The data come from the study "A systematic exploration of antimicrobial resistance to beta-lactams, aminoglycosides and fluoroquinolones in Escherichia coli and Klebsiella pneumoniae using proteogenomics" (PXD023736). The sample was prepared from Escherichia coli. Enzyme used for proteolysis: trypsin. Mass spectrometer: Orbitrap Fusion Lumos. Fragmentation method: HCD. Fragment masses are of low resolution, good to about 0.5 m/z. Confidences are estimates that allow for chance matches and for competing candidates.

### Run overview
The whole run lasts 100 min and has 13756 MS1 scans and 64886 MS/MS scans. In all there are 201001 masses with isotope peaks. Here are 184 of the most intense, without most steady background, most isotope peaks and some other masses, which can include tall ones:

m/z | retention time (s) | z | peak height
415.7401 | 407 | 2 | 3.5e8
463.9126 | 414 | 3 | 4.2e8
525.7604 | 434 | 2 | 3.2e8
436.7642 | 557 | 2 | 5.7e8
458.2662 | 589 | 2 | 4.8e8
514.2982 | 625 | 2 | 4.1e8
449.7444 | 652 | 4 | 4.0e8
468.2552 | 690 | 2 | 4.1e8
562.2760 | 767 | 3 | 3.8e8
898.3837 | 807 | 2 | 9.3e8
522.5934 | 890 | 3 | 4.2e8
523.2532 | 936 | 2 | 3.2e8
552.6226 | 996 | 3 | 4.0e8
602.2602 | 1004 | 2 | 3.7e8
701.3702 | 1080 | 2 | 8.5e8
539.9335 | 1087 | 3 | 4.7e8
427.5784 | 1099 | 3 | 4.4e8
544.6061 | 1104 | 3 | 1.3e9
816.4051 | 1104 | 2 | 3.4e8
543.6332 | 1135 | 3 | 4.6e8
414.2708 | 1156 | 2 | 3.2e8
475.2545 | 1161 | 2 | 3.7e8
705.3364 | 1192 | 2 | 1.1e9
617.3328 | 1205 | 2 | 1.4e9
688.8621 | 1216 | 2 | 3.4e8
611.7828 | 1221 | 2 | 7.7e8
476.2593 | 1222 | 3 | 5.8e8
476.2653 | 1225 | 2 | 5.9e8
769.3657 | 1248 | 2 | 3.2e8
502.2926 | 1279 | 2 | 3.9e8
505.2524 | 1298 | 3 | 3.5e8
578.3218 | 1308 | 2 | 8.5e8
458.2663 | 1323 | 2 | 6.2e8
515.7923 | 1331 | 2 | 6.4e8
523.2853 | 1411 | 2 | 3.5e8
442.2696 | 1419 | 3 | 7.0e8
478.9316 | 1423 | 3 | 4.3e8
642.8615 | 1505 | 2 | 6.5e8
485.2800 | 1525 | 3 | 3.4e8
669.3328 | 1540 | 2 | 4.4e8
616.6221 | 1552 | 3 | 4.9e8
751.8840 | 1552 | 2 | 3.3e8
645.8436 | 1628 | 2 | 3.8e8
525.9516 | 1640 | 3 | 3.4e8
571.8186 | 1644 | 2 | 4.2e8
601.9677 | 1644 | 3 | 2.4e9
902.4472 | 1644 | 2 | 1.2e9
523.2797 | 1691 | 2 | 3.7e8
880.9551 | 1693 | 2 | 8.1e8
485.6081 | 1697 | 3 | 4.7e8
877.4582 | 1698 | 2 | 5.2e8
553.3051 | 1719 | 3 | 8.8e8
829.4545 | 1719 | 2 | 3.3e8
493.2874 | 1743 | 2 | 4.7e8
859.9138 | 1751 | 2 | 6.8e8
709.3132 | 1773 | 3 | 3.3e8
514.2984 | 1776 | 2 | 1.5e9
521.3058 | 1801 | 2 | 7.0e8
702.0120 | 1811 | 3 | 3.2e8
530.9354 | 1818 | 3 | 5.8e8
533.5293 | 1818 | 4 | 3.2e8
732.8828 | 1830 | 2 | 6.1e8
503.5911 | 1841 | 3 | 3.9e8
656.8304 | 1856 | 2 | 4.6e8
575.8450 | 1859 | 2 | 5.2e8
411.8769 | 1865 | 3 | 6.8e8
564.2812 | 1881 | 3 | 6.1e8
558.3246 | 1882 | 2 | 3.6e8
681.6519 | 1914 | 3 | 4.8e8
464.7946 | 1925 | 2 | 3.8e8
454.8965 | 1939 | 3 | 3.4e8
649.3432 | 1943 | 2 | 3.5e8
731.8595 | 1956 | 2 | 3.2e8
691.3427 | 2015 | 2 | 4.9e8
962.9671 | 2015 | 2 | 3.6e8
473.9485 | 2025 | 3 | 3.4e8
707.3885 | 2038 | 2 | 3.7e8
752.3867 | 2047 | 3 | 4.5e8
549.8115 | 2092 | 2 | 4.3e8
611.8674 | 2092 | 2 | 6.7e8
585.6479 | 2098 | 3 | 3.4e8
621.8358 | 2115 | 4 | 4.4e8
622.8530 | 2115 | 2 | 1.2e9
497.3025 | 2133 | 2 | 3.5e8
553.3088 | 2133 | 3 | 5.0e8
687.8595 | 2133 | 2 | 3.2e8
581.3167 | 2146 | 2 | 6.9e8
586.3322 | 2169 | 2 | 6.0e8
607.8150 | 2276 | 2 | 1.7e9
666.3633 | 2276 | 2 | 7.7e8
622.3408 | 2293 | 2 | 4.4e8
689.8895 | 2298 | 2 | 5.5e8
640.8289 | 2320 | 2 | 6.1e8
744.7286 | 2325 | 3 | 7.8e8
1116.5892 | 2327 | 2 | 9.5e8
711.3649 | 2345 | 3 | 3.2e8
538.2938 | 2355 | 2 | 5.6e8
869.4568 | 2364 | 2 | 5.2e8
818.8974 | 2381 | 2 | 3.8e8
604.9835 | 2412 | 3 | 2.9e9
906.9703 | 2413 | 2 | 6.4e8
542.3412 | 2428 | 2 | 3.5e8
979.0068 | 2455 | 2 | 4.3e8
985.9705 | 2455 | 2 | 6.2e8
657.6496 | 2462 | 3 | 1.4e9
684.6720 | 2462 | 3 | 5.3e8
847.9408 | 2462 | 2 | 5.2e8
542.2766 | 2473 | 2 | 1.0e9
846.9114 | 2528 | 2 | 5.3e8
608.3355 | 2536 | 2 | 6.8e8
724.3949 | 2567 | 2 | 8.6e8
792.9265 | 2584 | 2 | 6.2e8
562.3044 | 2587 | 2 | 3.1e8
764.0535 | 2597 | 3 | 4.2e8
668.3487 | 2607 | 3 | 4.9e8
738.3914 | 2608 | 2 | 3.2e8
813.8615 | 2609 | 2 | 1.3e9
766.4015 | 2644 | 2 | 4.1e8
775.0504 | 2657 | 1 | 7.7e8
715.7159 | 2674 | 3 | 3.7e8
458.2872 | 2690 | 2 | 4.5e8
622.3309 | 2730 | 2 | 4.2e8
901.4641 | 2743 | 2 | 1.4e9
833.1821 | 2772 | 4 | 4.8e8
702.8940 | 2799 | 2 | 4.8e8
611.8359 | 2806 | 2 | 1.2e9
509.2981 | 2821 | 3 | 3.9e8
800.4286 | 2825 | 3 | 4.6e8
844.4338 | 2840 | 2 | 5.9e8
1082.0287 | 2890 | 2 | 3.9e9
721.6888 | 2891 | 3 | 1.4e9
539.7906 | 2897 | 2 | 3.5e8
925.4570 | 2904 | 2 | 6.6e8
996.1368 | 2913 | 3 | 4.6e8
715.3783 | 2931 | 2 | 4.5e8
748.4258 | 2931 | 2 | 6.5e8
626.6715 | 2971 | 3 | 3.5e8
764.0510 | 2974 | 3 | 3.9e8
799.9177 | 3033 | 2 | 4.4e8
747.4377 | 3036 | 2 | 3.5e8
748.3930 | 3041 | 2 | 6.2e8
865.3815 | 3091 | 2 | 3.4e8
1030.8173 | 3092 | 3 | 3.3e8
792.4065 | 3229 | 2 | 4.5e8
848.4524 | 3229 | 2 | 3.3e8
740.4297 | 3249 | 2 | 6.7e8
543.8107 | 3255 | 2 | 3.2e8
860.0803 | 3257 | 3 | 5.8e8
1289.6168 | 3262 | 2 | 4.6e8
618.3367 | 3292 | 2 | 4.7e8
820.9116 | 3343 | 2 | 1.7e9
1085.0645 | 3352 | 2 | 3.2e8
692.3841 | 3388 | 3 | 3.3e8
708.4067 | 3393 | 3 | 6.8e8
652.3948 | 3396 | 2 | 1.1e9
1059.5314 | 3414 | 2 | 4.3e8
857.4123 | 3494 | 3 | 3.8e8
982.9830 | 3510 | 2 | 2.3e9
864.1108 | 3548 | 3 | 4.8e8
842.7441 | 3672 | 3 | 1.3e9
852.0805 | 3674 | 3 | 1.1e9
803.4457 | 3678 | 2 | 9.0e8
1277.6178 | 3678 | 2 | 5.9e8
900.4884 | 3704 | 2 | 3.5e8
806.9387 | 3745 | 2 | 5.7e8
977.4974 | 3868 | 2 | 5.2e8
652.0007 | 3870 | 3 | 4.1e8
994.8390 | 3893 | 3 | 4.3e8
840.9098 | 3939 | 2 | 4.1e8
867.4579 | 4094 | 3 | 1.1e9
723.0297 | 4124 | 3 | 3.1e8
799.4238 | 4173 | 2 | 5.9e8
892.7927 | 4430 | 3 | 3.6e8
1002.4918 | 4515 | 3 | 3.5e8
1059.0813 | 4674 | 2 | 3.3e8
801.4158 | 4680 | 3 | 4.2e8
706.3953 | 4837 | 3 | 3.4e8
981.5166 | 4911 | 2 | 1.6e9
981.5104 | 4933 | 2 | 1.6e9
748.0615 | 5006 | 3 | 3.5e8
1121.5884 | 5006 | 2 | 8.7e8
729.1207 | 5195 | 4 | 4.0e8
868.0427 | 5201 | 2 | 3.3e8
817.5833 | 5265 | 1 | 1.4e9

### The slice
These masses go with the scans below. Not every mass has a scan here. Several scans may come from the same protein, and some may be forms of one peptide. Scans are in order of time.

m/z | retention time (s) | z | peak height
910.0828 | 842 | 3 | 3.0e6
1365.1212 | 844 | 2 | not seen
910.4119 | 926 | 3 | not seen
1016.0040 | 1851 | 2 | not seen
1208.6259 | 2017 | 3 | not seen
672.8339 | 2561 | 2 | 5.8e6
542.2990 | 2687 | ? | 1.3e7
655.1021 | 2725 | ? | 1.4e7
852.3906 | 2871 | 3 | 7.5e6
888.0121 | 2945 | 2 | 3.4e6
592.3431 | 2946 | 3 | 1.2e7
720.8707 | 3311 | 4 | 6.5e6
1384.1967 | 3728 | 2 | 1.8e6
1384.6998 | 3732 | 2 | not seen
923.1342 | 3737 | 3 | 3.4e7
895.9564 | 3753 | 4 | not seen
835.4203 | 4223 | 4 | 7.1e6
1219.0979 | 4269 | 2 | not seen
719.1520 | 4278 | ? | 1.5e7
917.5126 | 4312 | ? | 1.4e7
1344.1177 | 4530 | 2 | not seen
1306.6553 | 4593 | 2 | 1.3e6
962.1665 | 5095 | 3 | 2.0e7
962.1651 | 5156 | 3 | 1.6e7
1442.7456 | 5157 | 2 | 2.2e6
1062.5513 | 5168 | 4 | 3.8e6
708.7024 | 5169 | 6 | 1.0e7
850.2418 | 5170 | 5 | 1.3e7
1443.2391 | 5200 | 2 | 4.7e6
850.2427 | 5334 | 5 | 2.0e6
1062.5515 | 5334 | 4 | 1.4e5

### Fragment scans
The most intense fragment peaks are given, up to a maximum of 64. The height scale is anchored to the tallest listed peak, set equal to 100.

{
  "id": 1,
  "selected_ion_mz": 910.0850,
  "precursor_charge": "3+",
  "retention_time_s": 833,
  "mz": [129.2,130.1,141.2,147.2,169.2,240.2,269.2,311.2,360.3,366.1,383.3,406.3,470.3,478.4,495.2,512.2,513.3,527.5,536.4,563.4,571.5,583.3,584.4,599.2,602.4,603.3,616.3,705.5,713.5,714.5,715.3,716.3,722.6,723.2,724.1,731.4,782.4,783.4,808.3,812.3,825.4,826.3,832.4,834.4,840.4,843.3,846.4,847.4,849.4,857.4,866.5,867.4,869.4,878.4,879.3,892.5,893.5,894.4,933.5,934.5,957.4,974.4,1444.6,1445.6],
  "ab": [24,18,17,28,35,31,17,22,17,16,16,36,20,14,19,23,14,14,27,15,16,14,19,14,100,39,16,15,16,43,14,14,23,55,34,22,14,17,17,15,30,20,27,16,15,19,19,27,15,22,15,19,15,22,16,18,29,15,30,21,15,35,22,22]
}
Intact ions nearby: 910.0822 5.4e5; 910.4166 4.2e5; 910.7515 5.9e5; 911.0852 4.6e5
Labelled peaks:
y1 +K 147.2
y4 +GTT 406.3
y6 +PV 602.4
y7 +E 731.4
y8 +T 832.4
y9 +T 933.5
y14 1444.6
y14²⁺ 723.2
y18²⁺ 878.4
b10 974.4
b11²⁺ +P 536.4
y6-H2O 584.4
b5-H2O 512.2
b10-NH3 957.4
a6 616.3
b7²⁺ or y7²⁺ 366.1
y6+i 603.3
y9+i 934.5
y14+i 1445.6
Putative peptide: GDDNKNSGDAPAAAPGNNETTEPVGTTK
Estimated confidence: 0.90

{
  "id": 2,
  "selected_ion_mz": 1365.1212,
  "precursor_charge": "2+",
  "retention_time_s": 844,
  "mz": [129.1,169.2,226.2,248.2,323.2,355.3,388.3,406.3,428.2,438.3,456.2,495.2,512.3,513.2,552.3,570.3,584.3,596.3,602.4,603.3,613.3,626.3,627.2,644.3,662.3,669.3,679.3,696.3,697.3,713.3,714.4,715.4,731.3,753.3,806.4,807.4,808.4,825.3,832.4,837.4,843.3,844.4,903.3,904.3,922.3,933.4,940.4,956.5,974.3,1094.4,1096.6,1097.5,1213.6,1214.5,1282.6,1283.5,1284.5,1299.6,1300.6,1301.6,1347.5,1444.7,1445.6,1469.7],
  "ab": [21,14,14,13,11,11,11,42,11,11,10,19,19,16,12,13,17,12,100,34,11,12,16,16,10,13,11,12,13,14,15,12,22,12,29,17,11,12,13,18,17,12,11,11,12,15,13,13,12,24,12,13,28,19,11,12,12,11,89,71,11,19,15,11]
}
Labelled peaks:
y2 +TK 248.2
y4 +GT 406.3
y6 +PV 602.4
y8 +TE 832.4
y9 +T 933.4
y13 1347.5
y14 +P 1444.7
b6 644.3
b9 +SGD 903.3
b10 +A 974.3
b13 +PAA 1213.6
b14 +A 1284.5
y1-H2O 129.1
y6-H2O 584.3
b5-H2O 512.3
b6-H2O 626.3
b6-NH3 627.2
b7-H2O 713.3
b10-H2O 956.5
b7-NH3 or y7-NH3 714.4
b7 or y7 731.3
y6+i 603.3
b13+i 1214.5
y14+i 1445.6
Putative peptide: GDDNKNSGDAPAAAPGNNETTEPVGTTK at M+1
Estimated confidence: 0.90

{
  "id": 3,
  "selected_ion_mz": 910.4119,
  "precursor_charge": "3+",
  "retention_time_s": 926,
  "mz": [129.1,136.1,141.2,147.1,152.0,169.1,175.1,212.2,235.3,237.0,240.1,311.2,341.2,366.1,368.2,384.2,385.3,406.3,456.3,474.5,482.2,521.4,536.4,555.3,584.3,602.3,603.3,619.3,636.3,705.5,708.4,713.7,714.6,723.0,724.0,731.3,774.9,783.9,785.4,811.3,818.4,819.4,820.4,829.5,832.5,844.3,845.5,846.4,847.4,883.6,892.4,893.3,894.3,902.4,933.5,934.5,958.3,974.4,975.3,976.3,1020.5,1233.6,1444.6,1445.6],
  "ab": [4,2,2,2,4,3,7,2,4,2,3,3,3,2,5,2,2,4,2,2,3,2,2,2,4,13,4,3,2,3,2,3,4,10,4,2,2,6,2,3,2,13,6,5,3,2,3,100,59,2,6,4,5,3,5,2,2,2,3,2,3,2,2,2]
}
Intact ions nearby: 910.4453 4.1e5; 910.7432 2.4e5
Labelled peaks:
y1 +K 147.1
y4 +GTT 406.3
y6 +PV 602.3
y7 +E 731.3
y8 +T 832.5
y9 +T 933.5
y14 1444.6
y14²⁺ 723.0
y17²⁺ +AAA 829.5
b10 975.3
y1-H2O 129.1
y6-H2O 584.3
b10-NH3 958.3
y6+i 603.3
y9+i 934.5
y14+i 1445.6
Putative peptide: GDDNKN(deam)SGDAPAAAPGNNETTEPVGTTK
Estimated confidence: 0.40
Other contenders: GDDN(deam)KNSGDAPAAAPGNNETTEPVGTTK (confidence 0.25); GDDNKNSGDAPAAAPGNNETTEPVGTTK at M+1 (confidence 0.10); other (confidence 0.25)

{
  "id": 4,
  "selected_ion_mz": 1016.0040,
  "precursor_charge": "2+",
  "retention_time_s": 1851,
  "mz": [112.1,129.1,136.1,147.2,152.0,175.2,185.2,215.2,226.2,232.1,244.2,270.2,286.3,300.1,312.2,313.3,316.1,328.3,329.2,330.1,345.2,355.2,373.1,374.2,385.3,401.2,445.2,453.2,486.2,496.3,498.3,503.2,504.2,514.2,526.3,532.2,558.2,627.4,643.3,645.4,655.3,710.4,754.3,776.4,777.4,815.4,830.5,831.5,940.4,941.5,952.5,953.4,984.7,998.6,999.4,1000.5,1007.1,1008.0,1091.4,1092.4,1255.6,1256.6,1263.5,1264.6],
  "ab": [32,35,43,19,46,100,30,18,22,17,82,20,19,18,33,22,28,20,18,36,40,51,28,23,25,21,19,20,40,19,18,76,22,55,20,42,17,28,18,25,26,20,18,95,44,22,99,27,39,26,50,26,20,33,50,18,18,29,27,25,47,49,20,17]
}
Labelled peaks:
y1 +R 175.2
y2 +G 232.1
y3 +L 345.2
y7 776.4
y10 +SLD 1091.4
y12 +GD 1263.5
y13²⁺ +R 710.4
b3 +LVG 270.2
b10 940.4
b11²⁺ +S 514.2
b13 +LD 1255.6
y2-NH3 215.2
y3-NH3 328.3
a2 185.2
parent-H2O²⁺ 1007.1
y7+i 777.4
b10+i 941.5
y12+i 1264.6
Putative peptide: LVGAAAERGDSLDAC(cam)AELGR
Estimated confidence: 0.90

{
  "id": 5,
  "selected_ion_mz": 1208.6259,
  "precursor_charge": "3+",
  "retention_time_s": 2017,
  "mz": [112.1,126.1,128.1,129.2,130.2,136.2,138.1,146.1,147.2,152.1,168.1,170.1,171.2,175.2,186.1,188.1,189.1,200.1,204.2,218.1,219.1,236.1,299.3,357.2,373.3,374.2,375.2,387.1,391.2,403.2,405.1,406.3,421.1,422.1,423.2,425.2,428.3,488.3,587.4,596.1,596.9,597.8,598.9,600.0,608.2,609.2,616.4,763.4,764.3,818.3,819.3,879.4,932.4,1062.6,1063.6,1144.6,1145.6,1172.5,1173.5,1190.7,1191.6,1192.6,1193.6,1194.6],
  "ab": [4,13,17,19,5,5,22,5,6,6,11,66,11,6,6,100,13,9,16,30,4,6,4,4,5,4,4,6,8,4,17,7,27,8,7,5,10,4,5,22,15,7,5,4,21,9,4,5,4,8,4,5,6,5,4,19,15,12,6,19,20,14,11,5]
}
Labelled peaks: no assignments
Putative peptide: no reliable match

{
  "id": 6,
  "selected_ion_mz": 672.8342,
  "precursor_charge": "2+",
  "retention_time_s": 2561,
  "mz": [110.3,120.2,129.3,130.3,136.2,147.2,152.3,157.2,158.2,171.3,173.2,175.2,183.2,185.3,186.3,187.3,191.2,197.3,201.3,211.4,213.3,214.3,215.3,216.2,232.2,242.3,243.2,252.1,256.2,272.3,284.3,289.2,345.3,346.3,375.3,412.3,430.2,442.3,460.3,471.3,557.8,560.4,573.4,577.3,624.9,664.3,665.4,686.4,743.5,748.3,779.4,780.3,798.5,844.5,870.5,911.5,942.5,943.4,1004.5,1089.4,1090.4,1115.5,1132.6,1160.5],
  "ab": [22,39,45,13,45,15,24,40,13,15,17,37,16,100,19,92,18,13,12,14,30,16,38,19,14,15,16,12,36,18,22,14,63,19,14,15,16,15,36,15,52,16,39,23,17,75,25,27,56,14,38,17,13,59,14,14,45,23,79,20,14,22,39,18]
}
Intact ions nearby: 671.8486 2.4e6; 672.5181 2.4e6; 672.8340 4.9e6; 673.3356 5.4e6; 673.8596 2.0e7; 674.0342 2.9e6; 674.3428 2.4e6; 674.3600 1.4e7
Labelled peaks:
y1 +R 175.2
y5 577.3
y6 +S 664.3
y7 +D 779.4
y8 +Y 942.5
y9 +F 1089.4
y10 +A 1160.5
b2 +LA 185.3
b3 +A 256.2
y5-NH3 560.4
a2 157.2
a4 375.3
F immonium 120.2
Y immonium 136.2
y6+i 665.4
y7+i 780.3
y8+i 943.4
y9+i 1090.4
Putative peptide: LAAFYDSPTGFR
Estimated confidence: 0.99

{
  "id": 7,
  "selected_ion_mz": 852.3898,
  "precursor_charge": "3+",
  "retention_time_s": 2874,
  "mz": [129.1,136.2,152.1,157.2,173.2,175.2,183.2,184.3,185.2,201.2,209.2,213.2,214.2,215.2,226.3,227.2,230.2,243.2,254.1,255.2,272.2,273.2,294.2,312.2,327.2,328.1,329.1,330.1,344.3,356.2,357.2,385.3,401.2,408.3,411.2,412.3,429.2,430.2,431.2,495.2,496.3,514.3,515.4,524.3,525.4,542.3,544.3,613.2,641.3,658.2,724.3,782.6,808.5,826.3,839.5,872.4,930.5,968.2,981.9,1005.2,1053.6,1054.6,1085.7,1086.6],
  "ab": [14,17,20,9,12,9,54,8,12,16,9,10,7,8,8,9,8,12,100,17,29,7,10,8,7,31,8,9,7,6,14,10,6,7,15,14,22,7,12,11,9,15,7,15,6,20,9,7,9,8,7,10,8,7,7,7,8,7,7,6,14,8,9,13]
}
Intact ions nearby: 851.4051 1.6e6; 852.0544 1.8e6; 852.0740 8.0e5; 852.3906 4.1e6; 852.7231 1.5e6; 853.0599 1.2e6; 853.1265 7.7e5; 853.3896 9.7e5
Labelled peaks:
y2 +M(ox)K 294.2
y3 +N 408.3
y4 +S 495.2
y7 +YTL 872.4
y18²⁺ 1085.7
y18³⁺ 724.3
b2 +LS 201.2
b3 +A 272.2
b4 +L 385.3
y1-H2O 129.1
b2-H2O 183.2
b3-H2O 254.1
a2 173.2
Y immonium 136.2
Putative peptide: LSALPDDTLVC(cam)C(cam)AHEYTLSNM(ox)K at M+1
Estimated confidence: 0.90

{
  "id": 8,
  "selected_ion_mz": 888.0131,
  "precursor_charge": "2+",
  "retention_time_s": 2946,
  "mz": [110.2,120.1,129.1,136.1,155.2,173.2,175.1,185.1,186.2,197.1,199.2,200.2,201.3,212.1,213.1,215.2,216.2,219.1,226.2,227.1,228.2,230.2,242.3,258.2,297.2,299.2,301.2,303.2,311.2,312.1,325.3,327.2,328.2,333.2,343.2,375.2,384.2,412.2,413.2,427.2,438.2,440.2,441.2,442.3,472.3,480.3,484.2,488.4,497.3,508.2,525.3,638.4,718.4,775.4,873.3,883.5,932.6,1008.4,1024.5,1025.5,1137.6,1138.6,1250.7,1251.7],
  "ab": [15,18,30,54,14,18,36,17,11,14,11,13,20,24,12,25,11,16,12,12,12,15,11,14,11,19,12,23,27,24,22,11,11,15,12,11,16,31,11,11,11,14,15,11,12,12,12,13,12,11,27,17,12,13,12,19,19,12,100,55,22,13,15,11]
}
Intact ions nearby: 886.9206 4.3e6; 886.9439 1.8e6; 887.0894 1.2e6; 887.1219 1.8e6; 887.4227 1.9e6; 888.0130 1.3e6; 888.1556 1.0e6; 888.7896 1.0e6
Labelled peaks:
y1 +R 175.1
y10 1024.5
y11 +I 1137.6
y12 +L 1250.7
b2 +SP 185.1
b3 +N 299.2
b4 +I 412.2
b5 +L 525.3
b6 +L 638.4
b5-NH3 508.2
a4 384.2
a5 497.3
H immonium 110.2
b4+i 413.2
y10+i 1025.5
y11+i 1138.6
y12+i 1251.7
Putative peptide: SPNILLIPGTSSVAHLR
Estimated confidence: 0.90

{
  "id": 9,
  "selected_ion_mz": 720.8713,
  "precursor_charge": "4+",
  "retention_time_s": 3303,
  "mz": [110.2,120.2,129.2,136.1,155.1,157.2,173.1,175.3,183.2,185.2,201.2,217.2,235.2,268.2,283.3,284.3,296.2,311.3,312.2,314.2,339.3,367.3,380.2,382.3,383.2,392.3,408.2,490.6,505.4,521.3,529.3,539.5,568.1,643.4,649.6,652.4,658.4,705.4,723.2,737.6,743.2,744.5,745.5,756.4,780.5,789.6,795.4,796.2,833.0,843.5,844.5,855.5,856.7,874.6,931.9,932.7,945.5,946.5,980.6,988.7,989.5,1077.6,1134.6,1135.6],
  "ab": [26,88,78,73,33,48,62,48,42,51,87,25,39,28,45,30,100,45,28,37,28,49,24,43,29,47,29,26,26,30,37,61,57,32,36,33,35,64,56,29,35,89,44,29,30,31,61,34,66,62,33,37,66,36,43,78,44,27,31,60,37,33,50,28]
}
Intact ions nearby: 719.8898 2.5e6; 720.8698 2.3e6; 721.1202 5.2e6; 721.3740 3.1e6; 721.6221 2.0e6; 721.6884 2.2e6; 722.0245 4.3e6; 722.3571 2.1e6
Labelled peaks:
y1 +R 175.3
y4 +QII 529.3
y5 +N 643.4
y6 +T 744.5
y7 +V 843.5
y8 +H 980.6
y9 +P 1077.6
y10 +G 1134.6
y13²⁺ +DFY 780.5
y15²⁺ +TS 874.6
y16²⁺ +D 931.9
y17²⁺ +I 988.7
y19³⁺ +NH 743.2
y21³⁺ +GV 795.4
y22³⁺ +L 833.0
y23³⁺ +A 856.7
b2 +EA 201.2
b3 +L 314.2
a2 173.1
H immonium 110.2
F immonium 120.2
Y immonium 136.1
y6+i 745.5
y7+i 844.5
y10+i 1135.6
Putative peptide: EALALGVNHIDTSDFYGPHVTNQIIR
Estimated confidence: 0.99

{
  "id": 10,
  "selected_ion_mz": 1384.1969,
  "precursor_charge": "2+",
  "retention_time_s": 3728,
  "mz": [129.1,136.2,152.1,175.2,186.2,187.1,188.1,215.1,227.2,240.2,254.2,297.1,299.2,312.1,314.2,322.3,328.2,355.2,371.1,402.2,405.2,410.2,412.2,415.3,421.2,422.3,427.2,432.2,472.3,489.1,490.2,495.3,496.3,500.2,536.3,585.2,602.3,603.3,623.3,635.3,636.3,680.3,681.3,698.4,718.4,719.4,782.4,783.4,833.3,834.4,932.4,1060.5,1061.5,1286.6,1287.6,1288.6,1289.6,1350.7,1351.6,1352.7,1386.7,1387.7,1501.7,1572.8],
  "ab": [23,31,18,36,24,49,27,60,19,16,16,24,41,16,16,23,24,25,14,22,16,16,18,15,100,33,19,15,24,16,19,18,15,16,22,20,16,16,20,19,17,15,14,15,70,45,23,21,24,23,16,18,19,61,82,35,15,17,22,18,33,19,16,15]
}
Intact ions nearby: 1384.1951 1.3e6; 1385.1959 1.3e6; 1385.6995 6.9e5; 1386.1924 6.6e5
Labelled peaks:
y1 +R 175.2
y2 +F 322.3
y3 +V 421.2
y4 +D 536.3
y5 +V 635.3
y6 +M(ox) 782.4
y11 1350.7
b2 +TL 215.1
b3 +L 328.2
b7 698.4
b5-H2O 495.3
b6-H2O 623.3
b7-H2O 680.3
a2 187.1
Y immonium 136.2
y3+i 422.3
Putative peptide: TLLGQQGYGTLADVPEKVDM(ox)VDVFR
Estimated confidence: 0.90

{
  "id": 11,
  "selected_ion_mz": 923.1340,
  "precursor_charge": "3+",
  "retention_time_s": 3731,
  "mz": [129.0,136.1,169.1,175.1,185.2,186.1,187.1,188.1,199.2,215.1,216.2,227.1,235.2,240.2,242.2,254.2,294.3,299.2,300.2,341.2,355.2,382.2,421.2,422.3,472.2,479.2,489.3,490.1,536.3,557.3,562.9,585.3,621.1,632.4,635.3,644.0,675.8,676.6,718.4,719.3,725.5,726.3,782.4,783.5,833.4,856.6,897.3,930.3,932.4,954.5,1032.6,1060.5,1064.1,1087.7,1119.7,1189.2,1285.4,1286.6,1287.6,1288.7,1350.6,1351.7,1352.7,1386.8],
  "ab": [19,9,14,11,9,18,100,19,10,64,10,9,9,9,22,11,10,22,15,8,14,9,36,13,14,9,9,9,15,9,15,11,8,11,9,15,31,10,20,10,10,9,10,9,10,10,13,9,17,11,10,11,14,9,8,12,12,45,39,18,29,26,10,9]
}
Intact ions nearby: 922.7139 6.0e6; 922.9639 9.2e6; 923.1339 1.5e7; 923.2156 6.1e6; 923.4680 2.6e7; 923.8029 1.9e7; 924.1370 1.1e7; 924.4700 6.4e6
The same neutral mass as scan 10, at another charge and at about the same time. Recurring here: that scan's b2, y1, y3, y4, y5, y6 and y11.
Labelled peaks:
y1 +R 175.1
y3 +VF 421.2
y4 +D 536.3
y5 +V 635.3
y6 +M(ox) 782.4
y7 +D 897.3
y9²⁺ +KV 562.9
y11 +PE 1350.6
y11²⁺ 675.8
y12²⁺ +V 725.5
y17²⁺ 954.5
y19²⁺ +GY 1064.1
b2 +TL 215.1
a2 187.1
a8 833.4
Y immonium 136.1
y3+i 422.3
y11+i 1351.7
Putative peptide: TLLGQQGYGTLADVPEKVDM(ox)VDVFR
Estimated confidence: 0.99

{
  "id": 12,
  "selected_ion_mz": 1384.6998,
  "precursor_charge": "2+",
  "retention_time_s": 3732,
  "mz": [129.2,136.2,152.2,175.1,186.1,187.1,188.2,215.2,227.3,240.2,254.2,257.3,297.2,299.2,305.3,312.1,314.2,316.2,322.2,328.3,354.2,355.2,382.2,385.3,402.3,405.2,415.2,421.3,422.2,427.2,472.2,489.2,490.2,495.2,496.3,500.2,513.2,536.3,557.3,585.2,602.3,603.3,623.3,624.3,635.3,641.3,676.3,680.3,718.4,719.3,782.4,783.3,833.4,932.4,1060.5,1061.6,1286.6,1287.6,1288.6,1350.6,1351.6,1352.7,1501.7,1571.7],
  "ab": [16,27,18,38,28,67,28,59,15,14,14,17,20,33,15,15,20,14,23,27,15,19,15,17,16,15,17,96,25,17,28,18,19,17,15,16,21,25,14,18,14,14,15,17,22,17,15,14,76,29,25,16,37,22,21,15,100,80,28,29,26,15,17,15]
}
Labelled peaks:
y1 +R 175.1
y2 +F 322.2
y3 +V 421.3
y4 +D 536.3
y5 +V 635.3
y6 +M(ox) 782.4
y11 1350.6
b2 +TL 215.2
b3 +L 328.3
b4 +G 385.3
b5 +Q 513.2
b6 +Q 641.3
b5-H2O 495.2
b6-H2O 623.3
b6-NH3 624.3
b7-H2O 680.3
a2 187.1
a8 833.4
Y immonium 136.2
y3+i 422.2
y6+i 783.3
y11+i 1351.6
Putative peptide: TLLGQQGYGTLADVPEKVDM(ox)VDVFR at M+1
Estimated confidence: 0.99

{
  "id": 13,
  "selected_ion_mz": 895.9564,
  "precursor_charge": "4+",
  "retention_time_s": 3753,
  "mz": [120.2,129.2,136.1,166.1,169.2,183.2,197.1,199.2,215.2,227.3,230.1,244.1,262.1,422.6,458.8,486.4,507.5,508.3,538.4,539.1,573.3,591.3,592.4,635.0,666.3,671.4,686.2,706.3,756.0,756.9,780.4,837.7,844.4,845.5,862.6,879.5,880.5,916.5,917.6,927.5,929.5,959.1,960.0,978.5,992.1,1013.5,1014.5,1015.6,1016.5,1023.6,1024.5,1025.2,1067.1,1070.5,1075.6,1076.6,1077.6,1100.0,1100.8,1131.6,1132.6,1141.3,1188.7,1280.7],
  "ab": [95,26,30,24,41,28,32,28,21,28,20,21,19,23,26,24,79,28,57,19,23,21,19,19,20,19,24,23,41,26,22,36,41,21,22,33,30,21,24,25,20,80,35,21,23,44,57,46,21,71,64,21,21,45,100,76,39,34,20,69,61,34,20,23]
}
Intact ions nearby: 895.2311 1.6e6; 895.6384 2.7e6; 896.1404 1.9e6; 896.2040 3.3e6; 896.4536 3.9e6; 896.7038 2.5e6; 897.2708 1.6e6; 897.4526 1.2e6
Labelled peaks:
y2 +DK 262.1
y5 +YLK 666.3
y6 +N 780.4
y7 +V 879.5
y8 +V 978.5
y9 +P 1075.6
y9²⁺ 538.4
y10 +L 1188.7
b6 671.4
b14²⁺ 756.0
b15²⁺ +Y 837.7
b17²⁺ +NE 959.1
b18²⁺ +E 1023.6
y1-H2O 129.2
y2-H2O 244.1
b18-H2O²⁺ 1014.5
b20-H2O²⁺ 1131.6
F immonium 120.2
Y immonium 136.1
y9+i 1076.6
Putative peptide: VM(ox)VTSHLGRPTEGEYNEEFSLLPVVNYLKDK
Estimated confidence: 0.99

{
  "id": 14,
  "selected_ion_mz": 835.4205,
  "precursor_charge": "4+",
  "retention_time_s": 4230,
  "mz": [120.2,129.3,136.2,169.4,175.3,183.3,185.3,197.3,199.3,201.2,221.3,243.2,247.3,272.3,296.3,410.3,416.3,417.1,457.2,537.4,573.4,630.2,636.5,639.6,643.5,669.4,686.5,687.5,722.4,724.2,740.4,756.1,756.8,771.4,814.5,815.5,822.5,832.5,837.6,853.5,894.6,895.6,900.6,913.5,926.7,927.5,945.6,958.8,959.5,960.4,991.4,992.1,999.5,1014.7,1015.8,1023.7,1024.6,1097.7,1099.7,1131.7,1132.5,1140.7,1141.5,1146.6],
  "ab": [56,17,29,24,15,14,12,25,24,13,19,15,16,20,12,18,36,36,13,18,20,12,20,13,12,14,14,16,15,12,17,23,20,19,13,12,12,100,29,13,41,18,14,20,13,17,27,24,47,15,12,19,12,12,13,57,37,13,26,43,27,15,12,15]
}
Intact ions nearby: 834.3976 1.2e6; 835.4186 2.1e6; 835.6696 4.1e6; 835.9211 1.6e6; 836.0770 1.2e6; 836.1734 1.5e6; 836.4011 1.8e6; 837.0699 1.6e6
Labelled peaks:
y4 537.4
y5 +V 636.5
y7 +PV 832.5
y7²⁺ 417.1
y8 +L 945.6
y10²⁺ +SL 573.4
b2 +VM(ox) 247.3
b14²⁺ 756.1
b15²⁺ +Y 837.6
b16²⁺ +N(deam) 894.6
b17²⁺ +E 959.5
b18²⁺ +E 1023.7
b19²⁺ +F 1097.7
y2-NH3 243.2
y7-H2O 814.5
F immonium 120.2
Y immonium 136.2
Putative peptide: VM(ox)VTSHLGRPTEGEYN(deam)EEFSLLPVVNYLK
Estimated confidence: 0.30
Other contenders: VM(ox)VTSHLGRPTEGEYNEEFSLLPVVNYLK at M+1 (confidence 0.10); other (confidence 0.60)

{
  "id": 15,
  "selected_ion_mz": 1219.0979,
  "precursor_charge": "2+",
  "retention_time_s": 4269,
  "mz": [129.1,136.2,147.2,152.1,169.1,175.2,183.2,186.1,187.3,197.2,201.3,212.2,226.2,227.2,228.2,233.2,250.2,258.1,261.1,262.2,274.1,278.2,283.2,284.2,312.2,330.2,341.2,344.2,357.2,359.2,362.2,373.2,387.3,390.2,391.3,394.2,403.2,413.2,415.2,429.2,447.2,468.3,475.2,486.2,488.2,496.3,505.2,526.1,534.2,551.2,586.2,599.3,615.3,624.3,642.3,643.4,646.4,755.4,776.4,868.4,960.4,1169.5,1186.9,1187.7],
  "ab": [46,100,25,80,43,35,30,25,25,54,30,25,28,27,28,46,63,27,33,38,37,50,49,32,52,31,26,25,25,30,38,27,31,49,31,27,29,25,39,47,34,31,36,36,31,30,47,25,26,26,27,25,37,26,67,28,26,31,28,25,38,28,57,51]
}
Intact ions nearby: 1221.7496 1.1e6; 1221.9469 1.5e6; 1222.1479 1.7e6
Labelled peaks:
y1 +K 147.2
y4 +SGV 390.2
y5 +D 505.2
y6 +H 642.3
y7 +L 755.4
y8 +L 868.4
y11 +ATE 1169.5
b2 +NY 278.2
b5 +TGD 551.2
y1-H2O 129.1
y2-H2O 228.2
y4-NH3 373.2
y6-H2O 624.3
b2-NH3 261.1
b5-NH3 534.2
b6-H2O 646.4
a2 250.2
Y immonium 136.2
y6+i 643.4
Putative peptide: NYTGDILNFETATELLHDSGVK
Estimated confidence: 0.90

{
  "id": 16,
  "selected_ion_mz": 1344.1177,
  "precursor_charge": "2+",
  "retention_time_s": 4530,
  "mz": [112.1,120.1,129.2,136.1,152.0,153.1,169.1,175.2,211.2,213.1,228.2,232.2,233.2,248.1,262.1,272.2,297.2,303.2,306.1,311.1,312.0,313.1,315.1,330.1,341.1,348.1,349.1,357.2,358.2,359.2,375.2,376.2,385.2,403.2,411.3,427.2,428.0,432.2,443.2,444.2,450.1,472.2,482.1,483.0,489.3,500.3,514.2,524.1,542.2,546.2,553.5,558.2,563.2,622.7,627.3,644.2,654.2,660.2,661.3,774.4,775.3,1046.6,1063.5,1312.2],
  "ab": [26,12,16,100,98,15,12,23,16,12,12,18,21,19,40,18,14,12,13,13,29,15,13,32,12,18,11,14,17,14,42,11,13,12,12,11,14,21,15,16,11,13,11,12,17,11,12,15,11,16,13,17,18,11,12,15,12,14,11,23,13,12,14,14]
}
Labelled peaks:
y1 +R 175.2
y2 +G 232.2
y3 +A 303.2
y4 +E 432.2
y6 +ND 661.3
y7 +L 774.4
y9 +W(kyn)V 1063.5
b2 +M(ox)N 262.1
b3 +L 375.2
b4 +N 489.3
b3-H2O 357.2
b3-NH3 358.2
b4-NH3 472.2
b5-H2O 558.2
F immonium 120.1
Y immonium 136.1
b3+i 376.2
y7+i 775.3
Putative peptide: M(ox)NLNSIPAFDDNYIW(kyn)VLNDEAGR
Estimated confidence: 0.40
Other contenders: other (confidence 0.60)

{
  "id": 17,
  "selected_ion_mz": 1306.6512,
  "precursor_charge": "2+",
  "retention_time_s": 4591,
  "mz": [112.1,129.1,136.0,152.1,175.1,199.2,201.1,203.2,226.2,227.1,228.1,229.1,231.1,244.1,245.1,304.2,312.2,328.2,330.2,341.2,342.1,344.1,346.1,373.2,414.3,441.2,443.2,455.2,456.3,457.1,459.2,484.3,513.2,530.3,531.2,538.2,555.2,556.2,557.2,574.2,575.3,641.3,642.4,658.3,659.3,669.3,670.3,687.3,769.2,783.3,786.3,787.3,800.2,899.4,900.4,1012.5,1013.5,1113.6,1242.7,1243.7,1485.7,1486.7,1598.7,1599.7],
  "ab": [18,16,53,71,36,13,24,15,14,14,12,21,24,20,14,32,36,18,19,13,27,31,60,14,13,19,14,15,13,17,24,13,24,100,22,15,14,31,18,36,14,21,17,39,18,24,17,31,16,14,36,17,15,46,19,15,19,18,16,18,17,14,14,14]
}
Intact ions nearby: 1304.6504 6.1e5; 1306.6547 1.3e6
Labelled peaks:
y1 +R 175.1
y2 +E 304.2
y4 +PE 530.3
y5 +Q 658.3
y6 +Q 786.3
y7 +L 899.4
y8 +L 1012.5
y9 +T 1113.6
y10 +E 1242.7
y12 +N(deam)E 1486.7
b2 +TE 231.1
b3 +D 346.1
b4 +I 459.2
b5 +D 574.2
b6 +L 687.3
b9 +INV 1013.5
y4-NH3 513.2
y5-NH3 641.3
b3-H2O 328.2
b4-H2O 441.2
b5-H2O 556.2
b6-H2O 669.3
a2 203.2
y4+i 531.2
b5+i 575.3
y6+i 787.3
y7+i 900.4
Putative peptide: TEDIDLINVIN(deam)EETLLQQPEER
Estimated confidence: 0.80
Other contenders: TEDIDLIN(deam)VINEETLLQQPEER (confidence 0.05); other (confidence 0.15)
Localization is not certain.

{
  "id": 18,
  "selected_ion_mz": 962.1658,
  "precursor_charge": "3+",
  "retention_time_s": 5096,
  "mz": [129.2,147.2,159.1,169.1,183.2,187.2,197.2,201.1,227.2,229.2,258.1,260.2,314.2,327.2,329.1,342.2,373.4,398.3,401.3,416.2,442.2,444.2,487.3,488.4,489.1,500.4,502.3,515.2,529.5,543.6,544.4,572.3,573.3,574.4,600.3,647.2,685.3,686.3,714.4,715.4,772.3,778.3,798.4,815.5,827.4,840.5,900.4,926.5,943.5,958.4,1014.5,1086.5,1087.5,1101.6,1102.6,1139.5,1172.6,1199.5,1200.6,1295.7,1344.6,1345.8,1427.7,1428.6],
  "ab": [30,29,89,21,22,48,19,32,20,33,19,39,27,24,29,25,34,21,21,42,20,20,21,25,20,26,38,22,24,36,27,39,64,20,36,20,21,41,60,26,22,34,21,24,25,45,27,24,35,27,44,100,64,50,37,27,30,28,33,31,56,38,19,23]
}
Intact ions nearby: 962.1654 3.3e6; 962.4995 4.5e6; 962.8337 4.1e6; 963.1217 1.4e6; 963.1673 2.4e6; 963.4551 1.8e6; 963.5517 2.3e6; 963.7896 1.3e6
Labelled peaks:
y1 +K 147.2
y2 +L 260.2
y3 +I 373.4
y4 +E 502.3
y5 +A 573.3
y6 +L 686.3
y7 +E 815.5
y8 +Q 943.5
y9 +A 1014.5
y10 +S 1101.6
y11 +A 1172.6
y13 +GD 1344.6
b4 416.2
b5 +V 515.2
b5²⁺ 258.1
b9 958.4
b10 +Q 1086.5
b10²⁺ 543.6
b11 +I 1199.5
b11²⁺ 600.3
b13 +LD 1427.7
y1-H2O 129.2
y7-NH3 798.4
y8-NH3 926.5
b2-H2O 169.1
a2 159.1
b2 or y3²⁺ 187.2
b7 or b13²⁺ 714.4
y25³⁺ or y17²⁺ 900.4
y5+i 574.4
b10+i 1087.5
y10+i 1102.6
y13+i 1345.8
Putative peptide: SVNDVKADEQILDIGDASAQELAEILK
Estimated confidence: 0.99

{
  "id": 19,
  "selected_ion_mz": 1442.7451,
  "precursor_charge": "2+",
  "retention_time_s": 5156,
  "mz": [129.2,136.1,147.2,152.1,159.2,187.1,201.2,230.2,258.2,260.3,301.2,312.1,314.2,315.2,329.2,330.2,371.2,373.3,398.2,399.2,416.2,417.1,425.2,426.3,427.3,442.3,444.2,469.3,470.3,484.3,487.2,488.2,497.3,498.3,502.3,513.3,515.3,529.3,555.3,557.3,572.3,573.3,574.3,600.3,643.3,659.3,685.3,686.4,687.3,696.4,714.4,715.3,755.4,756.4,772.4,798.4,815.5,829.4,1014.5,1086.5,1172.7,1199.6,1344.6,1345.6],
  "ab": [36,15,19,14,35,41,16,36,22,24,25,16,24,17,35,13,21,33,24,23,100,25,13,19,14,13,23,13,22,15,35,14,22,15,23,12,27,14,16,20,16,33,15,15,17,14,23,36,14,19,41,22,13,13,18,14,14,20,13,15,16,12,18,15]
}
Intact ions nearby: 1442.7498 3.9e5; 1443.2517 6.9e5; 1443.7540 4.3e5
The same neutral mass as scan 18, in a different charge state. The peaks in common include scan 18's y3, y4, y5, y6, y7, y9, y11 and y13.
Labelled peaks:
y1 +K 147.2
y2 +L 260.3
y3 +I 373.3
y4 +E 502.3
y5 +A 573.3
y6 +L 686.4
y7 +E 815.5
y9 +AQ 1014.5
y11 +AS 1172.7
y13 +GD 1344.6
b2 +SV 187.1
b3 +N 301.2
b4 +D 416.2
b5 +V 515.3
b6 +K 643.3
b7 +A 714.4
b8 +D 829.4
b10 +EQ 1086.5
b11 +I 1199.6
y1-H2O 129.2
y4-H2O 484.3
b4-H2O 398.2
b5-H2O 497.3
b7-H2O 696.4
a2 159.2
a5 487.2
b4+i 417.1
y5+i 574.3
y6+i 687.3
b7+i 715.3
y13+i 1345.6
Putative peptide: SVNDVKADEQILDIGDASAQELAEILK
Estimated confidence: 0.99

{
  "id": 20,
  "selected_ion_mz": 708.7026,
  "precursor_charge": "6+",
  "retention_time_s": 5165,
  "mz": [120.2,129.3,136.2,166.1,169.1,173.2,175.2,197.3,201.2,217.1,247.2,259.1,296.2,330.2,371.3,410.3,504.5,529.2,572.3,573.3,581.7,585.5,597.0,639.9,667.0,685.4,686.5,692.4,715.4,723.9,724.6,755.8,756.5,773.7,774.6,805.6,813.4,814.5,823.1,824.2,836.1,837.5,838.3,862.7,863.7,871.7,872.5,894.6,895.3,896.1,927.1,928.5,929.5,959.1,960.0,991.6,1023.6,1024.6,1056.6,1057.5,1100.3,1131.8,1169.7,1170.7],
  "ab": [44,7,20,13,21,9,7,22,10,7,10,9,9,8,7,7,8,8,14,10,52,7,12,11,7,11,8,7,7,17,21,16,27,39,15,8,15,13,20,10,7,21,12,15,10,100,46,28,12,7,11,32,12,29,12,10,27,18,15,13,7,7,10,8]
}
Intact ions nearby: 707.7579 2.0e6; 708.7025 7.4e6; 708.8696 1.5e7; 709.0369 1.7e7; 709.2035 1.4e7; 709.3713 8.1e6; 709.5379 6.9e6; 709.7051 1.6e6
Compared with scan 13, the neutral mass is about 666.38 Da heavier. Recurring here: that scan's b14²⁺, b15²⁺, b17²⁺ and b18²⁺. Moved by the same mass, divided by the ion's charge: scan 13's y2 to 928.5 (y8 here), y9²⁺ to 871.7 (y15²⁺ here).
Labelled peaks:
y1 +R 175.2
y3 +PV 371.3
y5 +SN 572.3
y6 +L 685.4
y7 +K 813.4
y8 +D 928.5
y9 +K 1056.6
y10 +L 1169.7
y10²⁺ 585.5
y11²⁺ +Y 667.0
y12²⁺ +N 723.9
y13²⁺ +V 773.7
y14²⁺ +V 823.1
y15²⁺ +P 871.7
b2 +VM(ox) 247.2
b14²⁺ 755.8
b15²⁺ +Y 837.5
b16²⁺ +N 894.6
b17²⁺ +E 959.1
b18²⁺ +E 1023.6
F immonium 120.2
Y immonium 136.2
y8+i 929.5
y10+i 1170.7
Putative peptide: VM(ox)VTSHLGRPTEGEYNEEFSLLPVVNYLKDKLSNPVR
Estimated confidence: 0.99

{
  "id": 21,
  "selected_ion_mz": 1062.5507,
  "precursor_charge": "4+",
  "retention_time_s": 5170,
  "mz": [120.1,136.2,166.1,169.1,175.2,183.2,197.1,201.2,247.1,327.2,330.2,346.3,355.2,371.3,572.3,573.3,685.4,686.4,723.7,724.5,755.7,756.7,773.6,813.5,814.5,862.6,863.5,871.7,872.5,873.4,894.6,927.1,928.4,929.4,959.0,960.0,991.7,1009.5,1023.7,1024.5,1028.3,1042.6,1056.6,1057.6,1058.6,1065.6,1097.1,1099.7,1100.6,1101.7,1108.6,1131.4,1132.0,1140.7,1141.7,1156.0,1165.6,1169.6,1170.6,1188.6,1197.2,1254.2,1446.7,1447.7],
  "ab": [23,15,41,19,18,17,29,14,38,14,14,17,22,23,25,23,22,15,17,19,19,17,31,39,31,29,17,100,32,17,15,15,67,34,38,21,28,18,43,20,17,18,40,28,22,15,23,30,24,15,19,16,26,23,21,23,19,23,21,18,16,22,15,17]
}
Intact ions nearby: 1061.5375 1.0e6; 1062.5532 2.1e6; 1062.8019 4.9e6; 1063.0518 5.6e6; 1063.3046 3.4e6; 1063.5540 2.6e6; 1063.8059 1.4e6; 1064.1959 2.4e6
The same neutral mass as scan 20, in a different charge state and at about the same time. The peaks in common include scan 20's y5, y6, y7, y8, y9, y10, y13²⁺ and y15²⁺.
Labelled peaks:
y1 +R 175.2
y3 +PV 371.3
y5 +SN 572.3
y6 +L 685.4
y7 +K 813.5
y8 +D 928.4
y9 +K 1056.6
y10 +L 1169.6
y12 +NY 1446.7
y13²⁺ +V 773.6
y15²⁺ +PV 871.7
y18²⁺ +SLL 1028.3
b2 +VM(ox) 247.1
b3 +V 346.3
b16²⁺ 894.6
b17²⁺ +E 959.0
b18²⁺ +E 1023.7
b19²⁺ +F 1097.1
b20²⁺ +S 1140.7
b21²⁺ +L 1197.2
F immonium 120.1
Y immonium 136.2
y8+i 929.4
y9+i 1057.6
y10+i 1170.6
y12+i 1447.7
Putative peptide: VM(ox)VTSHLGRPTEGEYNEEFSLLPVVNYLKDKLSNPVR
Estimated confidence: 0.99

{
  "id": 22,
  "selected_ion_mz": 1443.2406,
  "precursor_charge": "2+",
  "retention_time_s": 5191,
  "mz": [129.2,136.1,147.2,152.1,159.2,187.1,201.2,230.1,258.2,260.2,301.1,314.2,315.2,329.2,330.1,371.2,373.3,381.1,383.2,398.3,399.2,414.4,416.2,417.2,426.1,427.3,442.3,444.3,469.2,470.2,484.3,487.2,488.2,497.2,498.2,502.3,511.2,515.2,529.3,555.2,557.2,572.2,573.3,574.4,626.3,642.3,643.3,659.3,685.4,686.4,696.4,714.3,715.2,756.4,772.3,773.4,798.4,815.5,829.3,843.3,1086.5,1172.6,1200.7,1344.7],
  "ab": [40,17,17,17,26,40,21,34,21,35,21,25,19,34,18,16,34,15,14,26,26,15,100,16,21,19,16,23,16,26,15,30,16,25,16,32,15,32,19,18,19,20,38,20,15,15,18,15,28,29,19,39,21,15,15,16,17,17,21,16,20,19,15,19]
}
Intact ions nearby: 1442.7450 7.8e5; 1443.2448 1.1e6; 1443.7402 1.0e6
Labelled peaks:
y1 +K 147.2
y2 +L 260.2
y3 +I 373.3
y4 +E 502.3
y5 +A 573.3
y6 +L 686.4
y7 +E 815.5
y11 1172.6
y13 +GD 1344.7
b2 +SV 187.1
b3 +N 301.1
b4 +D 416.2
b5 +V 515.2
b6 +K 643.3
b7 +A 714.3
b8 +D 829.3
b10 +EQ 1086.5
y1-H2O 129.2
y4-H2O 484.3
y7-NH3 798.4
b5-H2O 497.2
b6-NH3 626.3
b7-H2O 696.4
a2 159.2
a5 487.2
b4+i 417.2
b7+i 715.2
Putative peptide: SVNDVKADEQILDIGDASAQELAEILK at M+1
Estimated confidence: 0.75
Other contenders: SVNDVKADEQ(deam)ILDIGDASAQELAEILK (confidence 0.10); other (confidence 0.15)
Either deamidation, or the instrument picked a heavier isotope.

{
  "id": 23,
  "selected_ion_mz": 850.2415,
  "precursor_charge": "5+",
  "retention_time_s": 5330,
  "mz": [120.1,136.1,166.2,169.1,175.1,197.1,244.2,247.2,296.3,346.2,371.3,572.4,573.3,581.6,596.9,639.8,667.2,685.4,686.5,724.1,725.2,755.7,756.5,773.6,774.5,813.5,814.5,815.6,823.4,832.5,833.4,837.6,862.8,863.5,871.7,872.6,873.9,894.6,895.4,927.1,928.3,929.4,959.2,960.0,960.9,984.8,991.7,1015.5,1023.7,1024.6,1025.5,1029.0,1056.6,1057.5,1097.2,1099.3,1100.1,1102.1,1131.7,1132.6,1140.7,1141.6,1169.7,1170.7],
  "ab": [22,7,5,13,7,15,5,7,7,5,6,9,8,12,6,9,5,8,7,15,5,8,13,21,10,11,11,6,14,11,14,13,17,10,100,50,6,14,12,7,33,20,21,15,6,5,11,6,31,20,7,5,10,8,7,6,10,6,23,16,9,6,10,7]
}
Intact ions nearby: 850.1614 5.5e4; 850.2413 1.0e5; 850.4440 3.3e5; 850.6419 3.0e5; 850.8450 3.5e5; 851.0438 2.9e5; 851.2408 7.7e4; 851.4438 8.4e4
Same neutral mass as scan 20, in a different charge state, but 3 min later. Shared peaks include scan 20's y6, y7, y8, y9, y10, y12²⁺, y13²⁺ and y15²⁺.
Labelled peaks:
y1 +R 175.1
y3 +PV 371.3
y5 +SN 572.4
y6 +L 685.4
y7 +K 813.5
y8 +D 928.3
y9 +K 1056.6
y10 +L 1169.7
y12²⁺ +NY 724.1
y13²⁺ +V 773.6
y15²⁺ +PV 871.7
y17²⁺ +LL 984.8
b2 +VM(ox) 247.2
b3 +V 346.2
b14²⁺ 755.7
b15²⁺ +Y 837.6
b16²⁺ +N 894.6
b17²⁺ +E 959.2
b18²⁺ +E 1023.7
b19²⁺ +F 1097.2
b20²⁺ +S 1140.7
b20-H2O²⁺ 1131.7
b8-H2O or y14²⁺ 823.4
F immonium 120.1
Y immonium 136.1
y8+i 929.4
y9+i 1057.5
y10+i 1170.7
Putative peptide: VM(ox)VTSHLGRPTEGEYNEEFSLLPVVNYLKDKLSNPVR
Estimated confidence: 0.99

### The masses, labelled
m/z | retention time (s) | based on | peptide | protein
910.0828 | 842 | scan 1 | GDDNKNSGDAPAAAPGNNETTEPVGTTK | mlaD
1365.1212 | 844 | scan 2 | GDDNKNSGDAPAAAPGNNETTEPVGTTK at M+1 | mlaD
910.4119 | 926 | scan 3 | GDDNKN(deam)SGDAPAAAPGNNETTEPVGTTK (only a guess) | mlaD, if the peptide is right
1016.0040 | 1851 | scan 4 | LVGAAAERGDSLDAC(cam)AELGR | dhaK
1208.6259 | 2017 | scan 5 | unknown | -
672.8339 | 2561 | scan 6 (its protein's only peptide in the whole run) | LAAFYDSPTGFR | agaS (rests on one peptide)
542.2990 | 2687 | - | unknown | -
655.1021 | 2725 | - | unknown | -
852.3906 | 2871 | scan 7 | LSALPDDTLVC(cam)C(cam)AHEYTLSNM(ox)K at M+1 | gloB
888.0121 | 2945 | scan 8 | SPNILLIPGTSSVAHLR | pdxI
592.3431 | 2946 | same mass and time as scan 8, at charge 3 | SPNILLIPGTSSVAHLR | pdxI
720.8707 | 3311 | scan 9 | EALALGVNHIDTSDFYGPHVTNQIIR | pdxI
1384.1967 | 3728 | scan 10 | TLLGQQGYGTLADVPEKVDM(ox)VDVFR | CoA-binding domain-containing protein (A0A9Q6Z9N9)
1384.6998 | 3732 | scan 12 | TLLGQQGYGTLADVPEKVDM(ox)VDVFR at M+1 | CoA-binding domain-containing protein (A0A9Q6Z9N9)
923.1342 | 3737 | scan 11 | TLLGQQGYGTLADVPEKVDM(ox)VDVFR | CoA-binding domain-containing protein (A0A9Q6Z9N9)
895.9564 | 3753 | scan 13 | VM(ox)VTSHLGRPTEGEYNEEFSLLPVVNYLKDK | pgk
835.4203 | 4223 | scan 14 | VM(ox)VTSHLGRPTEGEYN(deam)EEFSLLPVVNYLK (only a guess) | pgk, if the peptide is right
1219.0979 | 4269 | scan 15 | NYTGDILNFETATELLHDSGVK | dhaK
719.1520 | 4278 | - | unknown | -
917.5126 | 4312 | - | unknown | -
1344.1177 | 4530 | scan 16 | M(ox)NLNSIPAFDDNYIW(kyn)VLNDEAGR (only a guess) | gloB, if the peptide is right
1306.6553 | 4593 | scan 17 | TEDIDLINVIN(deam)EETLLQQPEER (site uncertain) | gloB
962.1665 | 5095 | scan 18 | SVNDVKADEQILDIGDASAQELAEILK | pgk
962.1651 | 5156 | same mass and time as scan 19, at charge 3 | SVNDVKADEQILDIGDASAQELAEILK | pgk
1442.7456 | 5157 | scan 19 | SVNDVKADEQILDIGDASAQELAEILK | pgk
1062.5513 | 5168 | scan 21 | VM(ox)VTSHLGRPTEGEYNEEFSLLPVVNYLKDKLSNPVR | pgk
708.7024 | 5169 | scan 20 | VM(ox)VTSHLGRPTEGEYNEEFSLLPVVNYLKDKLSNPVR | pgk
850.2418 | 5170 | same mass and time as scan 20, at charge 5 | VM(ox)VTSHLGRPTEGEYNEEFSLLPVVNYLKDKLSNPVR | pgk
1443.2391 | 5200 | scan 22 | SVNDVKADEQILDIGDASAQELAEILK at M+1 (uncertain) | pgk
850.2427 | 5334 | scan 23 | VM(ox)VTSHLGRPTEGEYNEEFSLLPVVNYLKDKLSNPVR | pgk
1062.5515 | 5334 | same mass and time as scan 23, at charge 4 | VM(ox)VTSHLGRPTEGEYNEEFSLLPVVNYLKDKLSNPVR | pgk

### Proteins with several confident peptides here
- Scans 4 and 15: 2 peptides of PEP-dependent dihydroxyacetone kinase, dihydroxyacetone-binding subunit DhaK (dhaK, P76015). These scans cover residues 105-126 and 159-178 of its 356 residues.
- Scans 7 and 17: 2 peptides of Hydroxyacylglutathione hydrolase (gloB, P0AC85). These scans cover residues 152-173 and 219-240 of its 251 residues. Scan 16 may belong here too.
- Scans 8 and 9: 2 peptides of Pyridoxine 4-dehydrogenase (pdxI, P25906). These scans cover residues 44-69 and 246-262 of its 286 residues.
- Scans 13, 18, 19, 20, 21, 22 and 23: 3 peptides of Phosphoglycerate kinase (pgk, Q8XD03). These scans cover residues 54-90 and 273-299 of its 387 residues. Scan 14 may belong here too.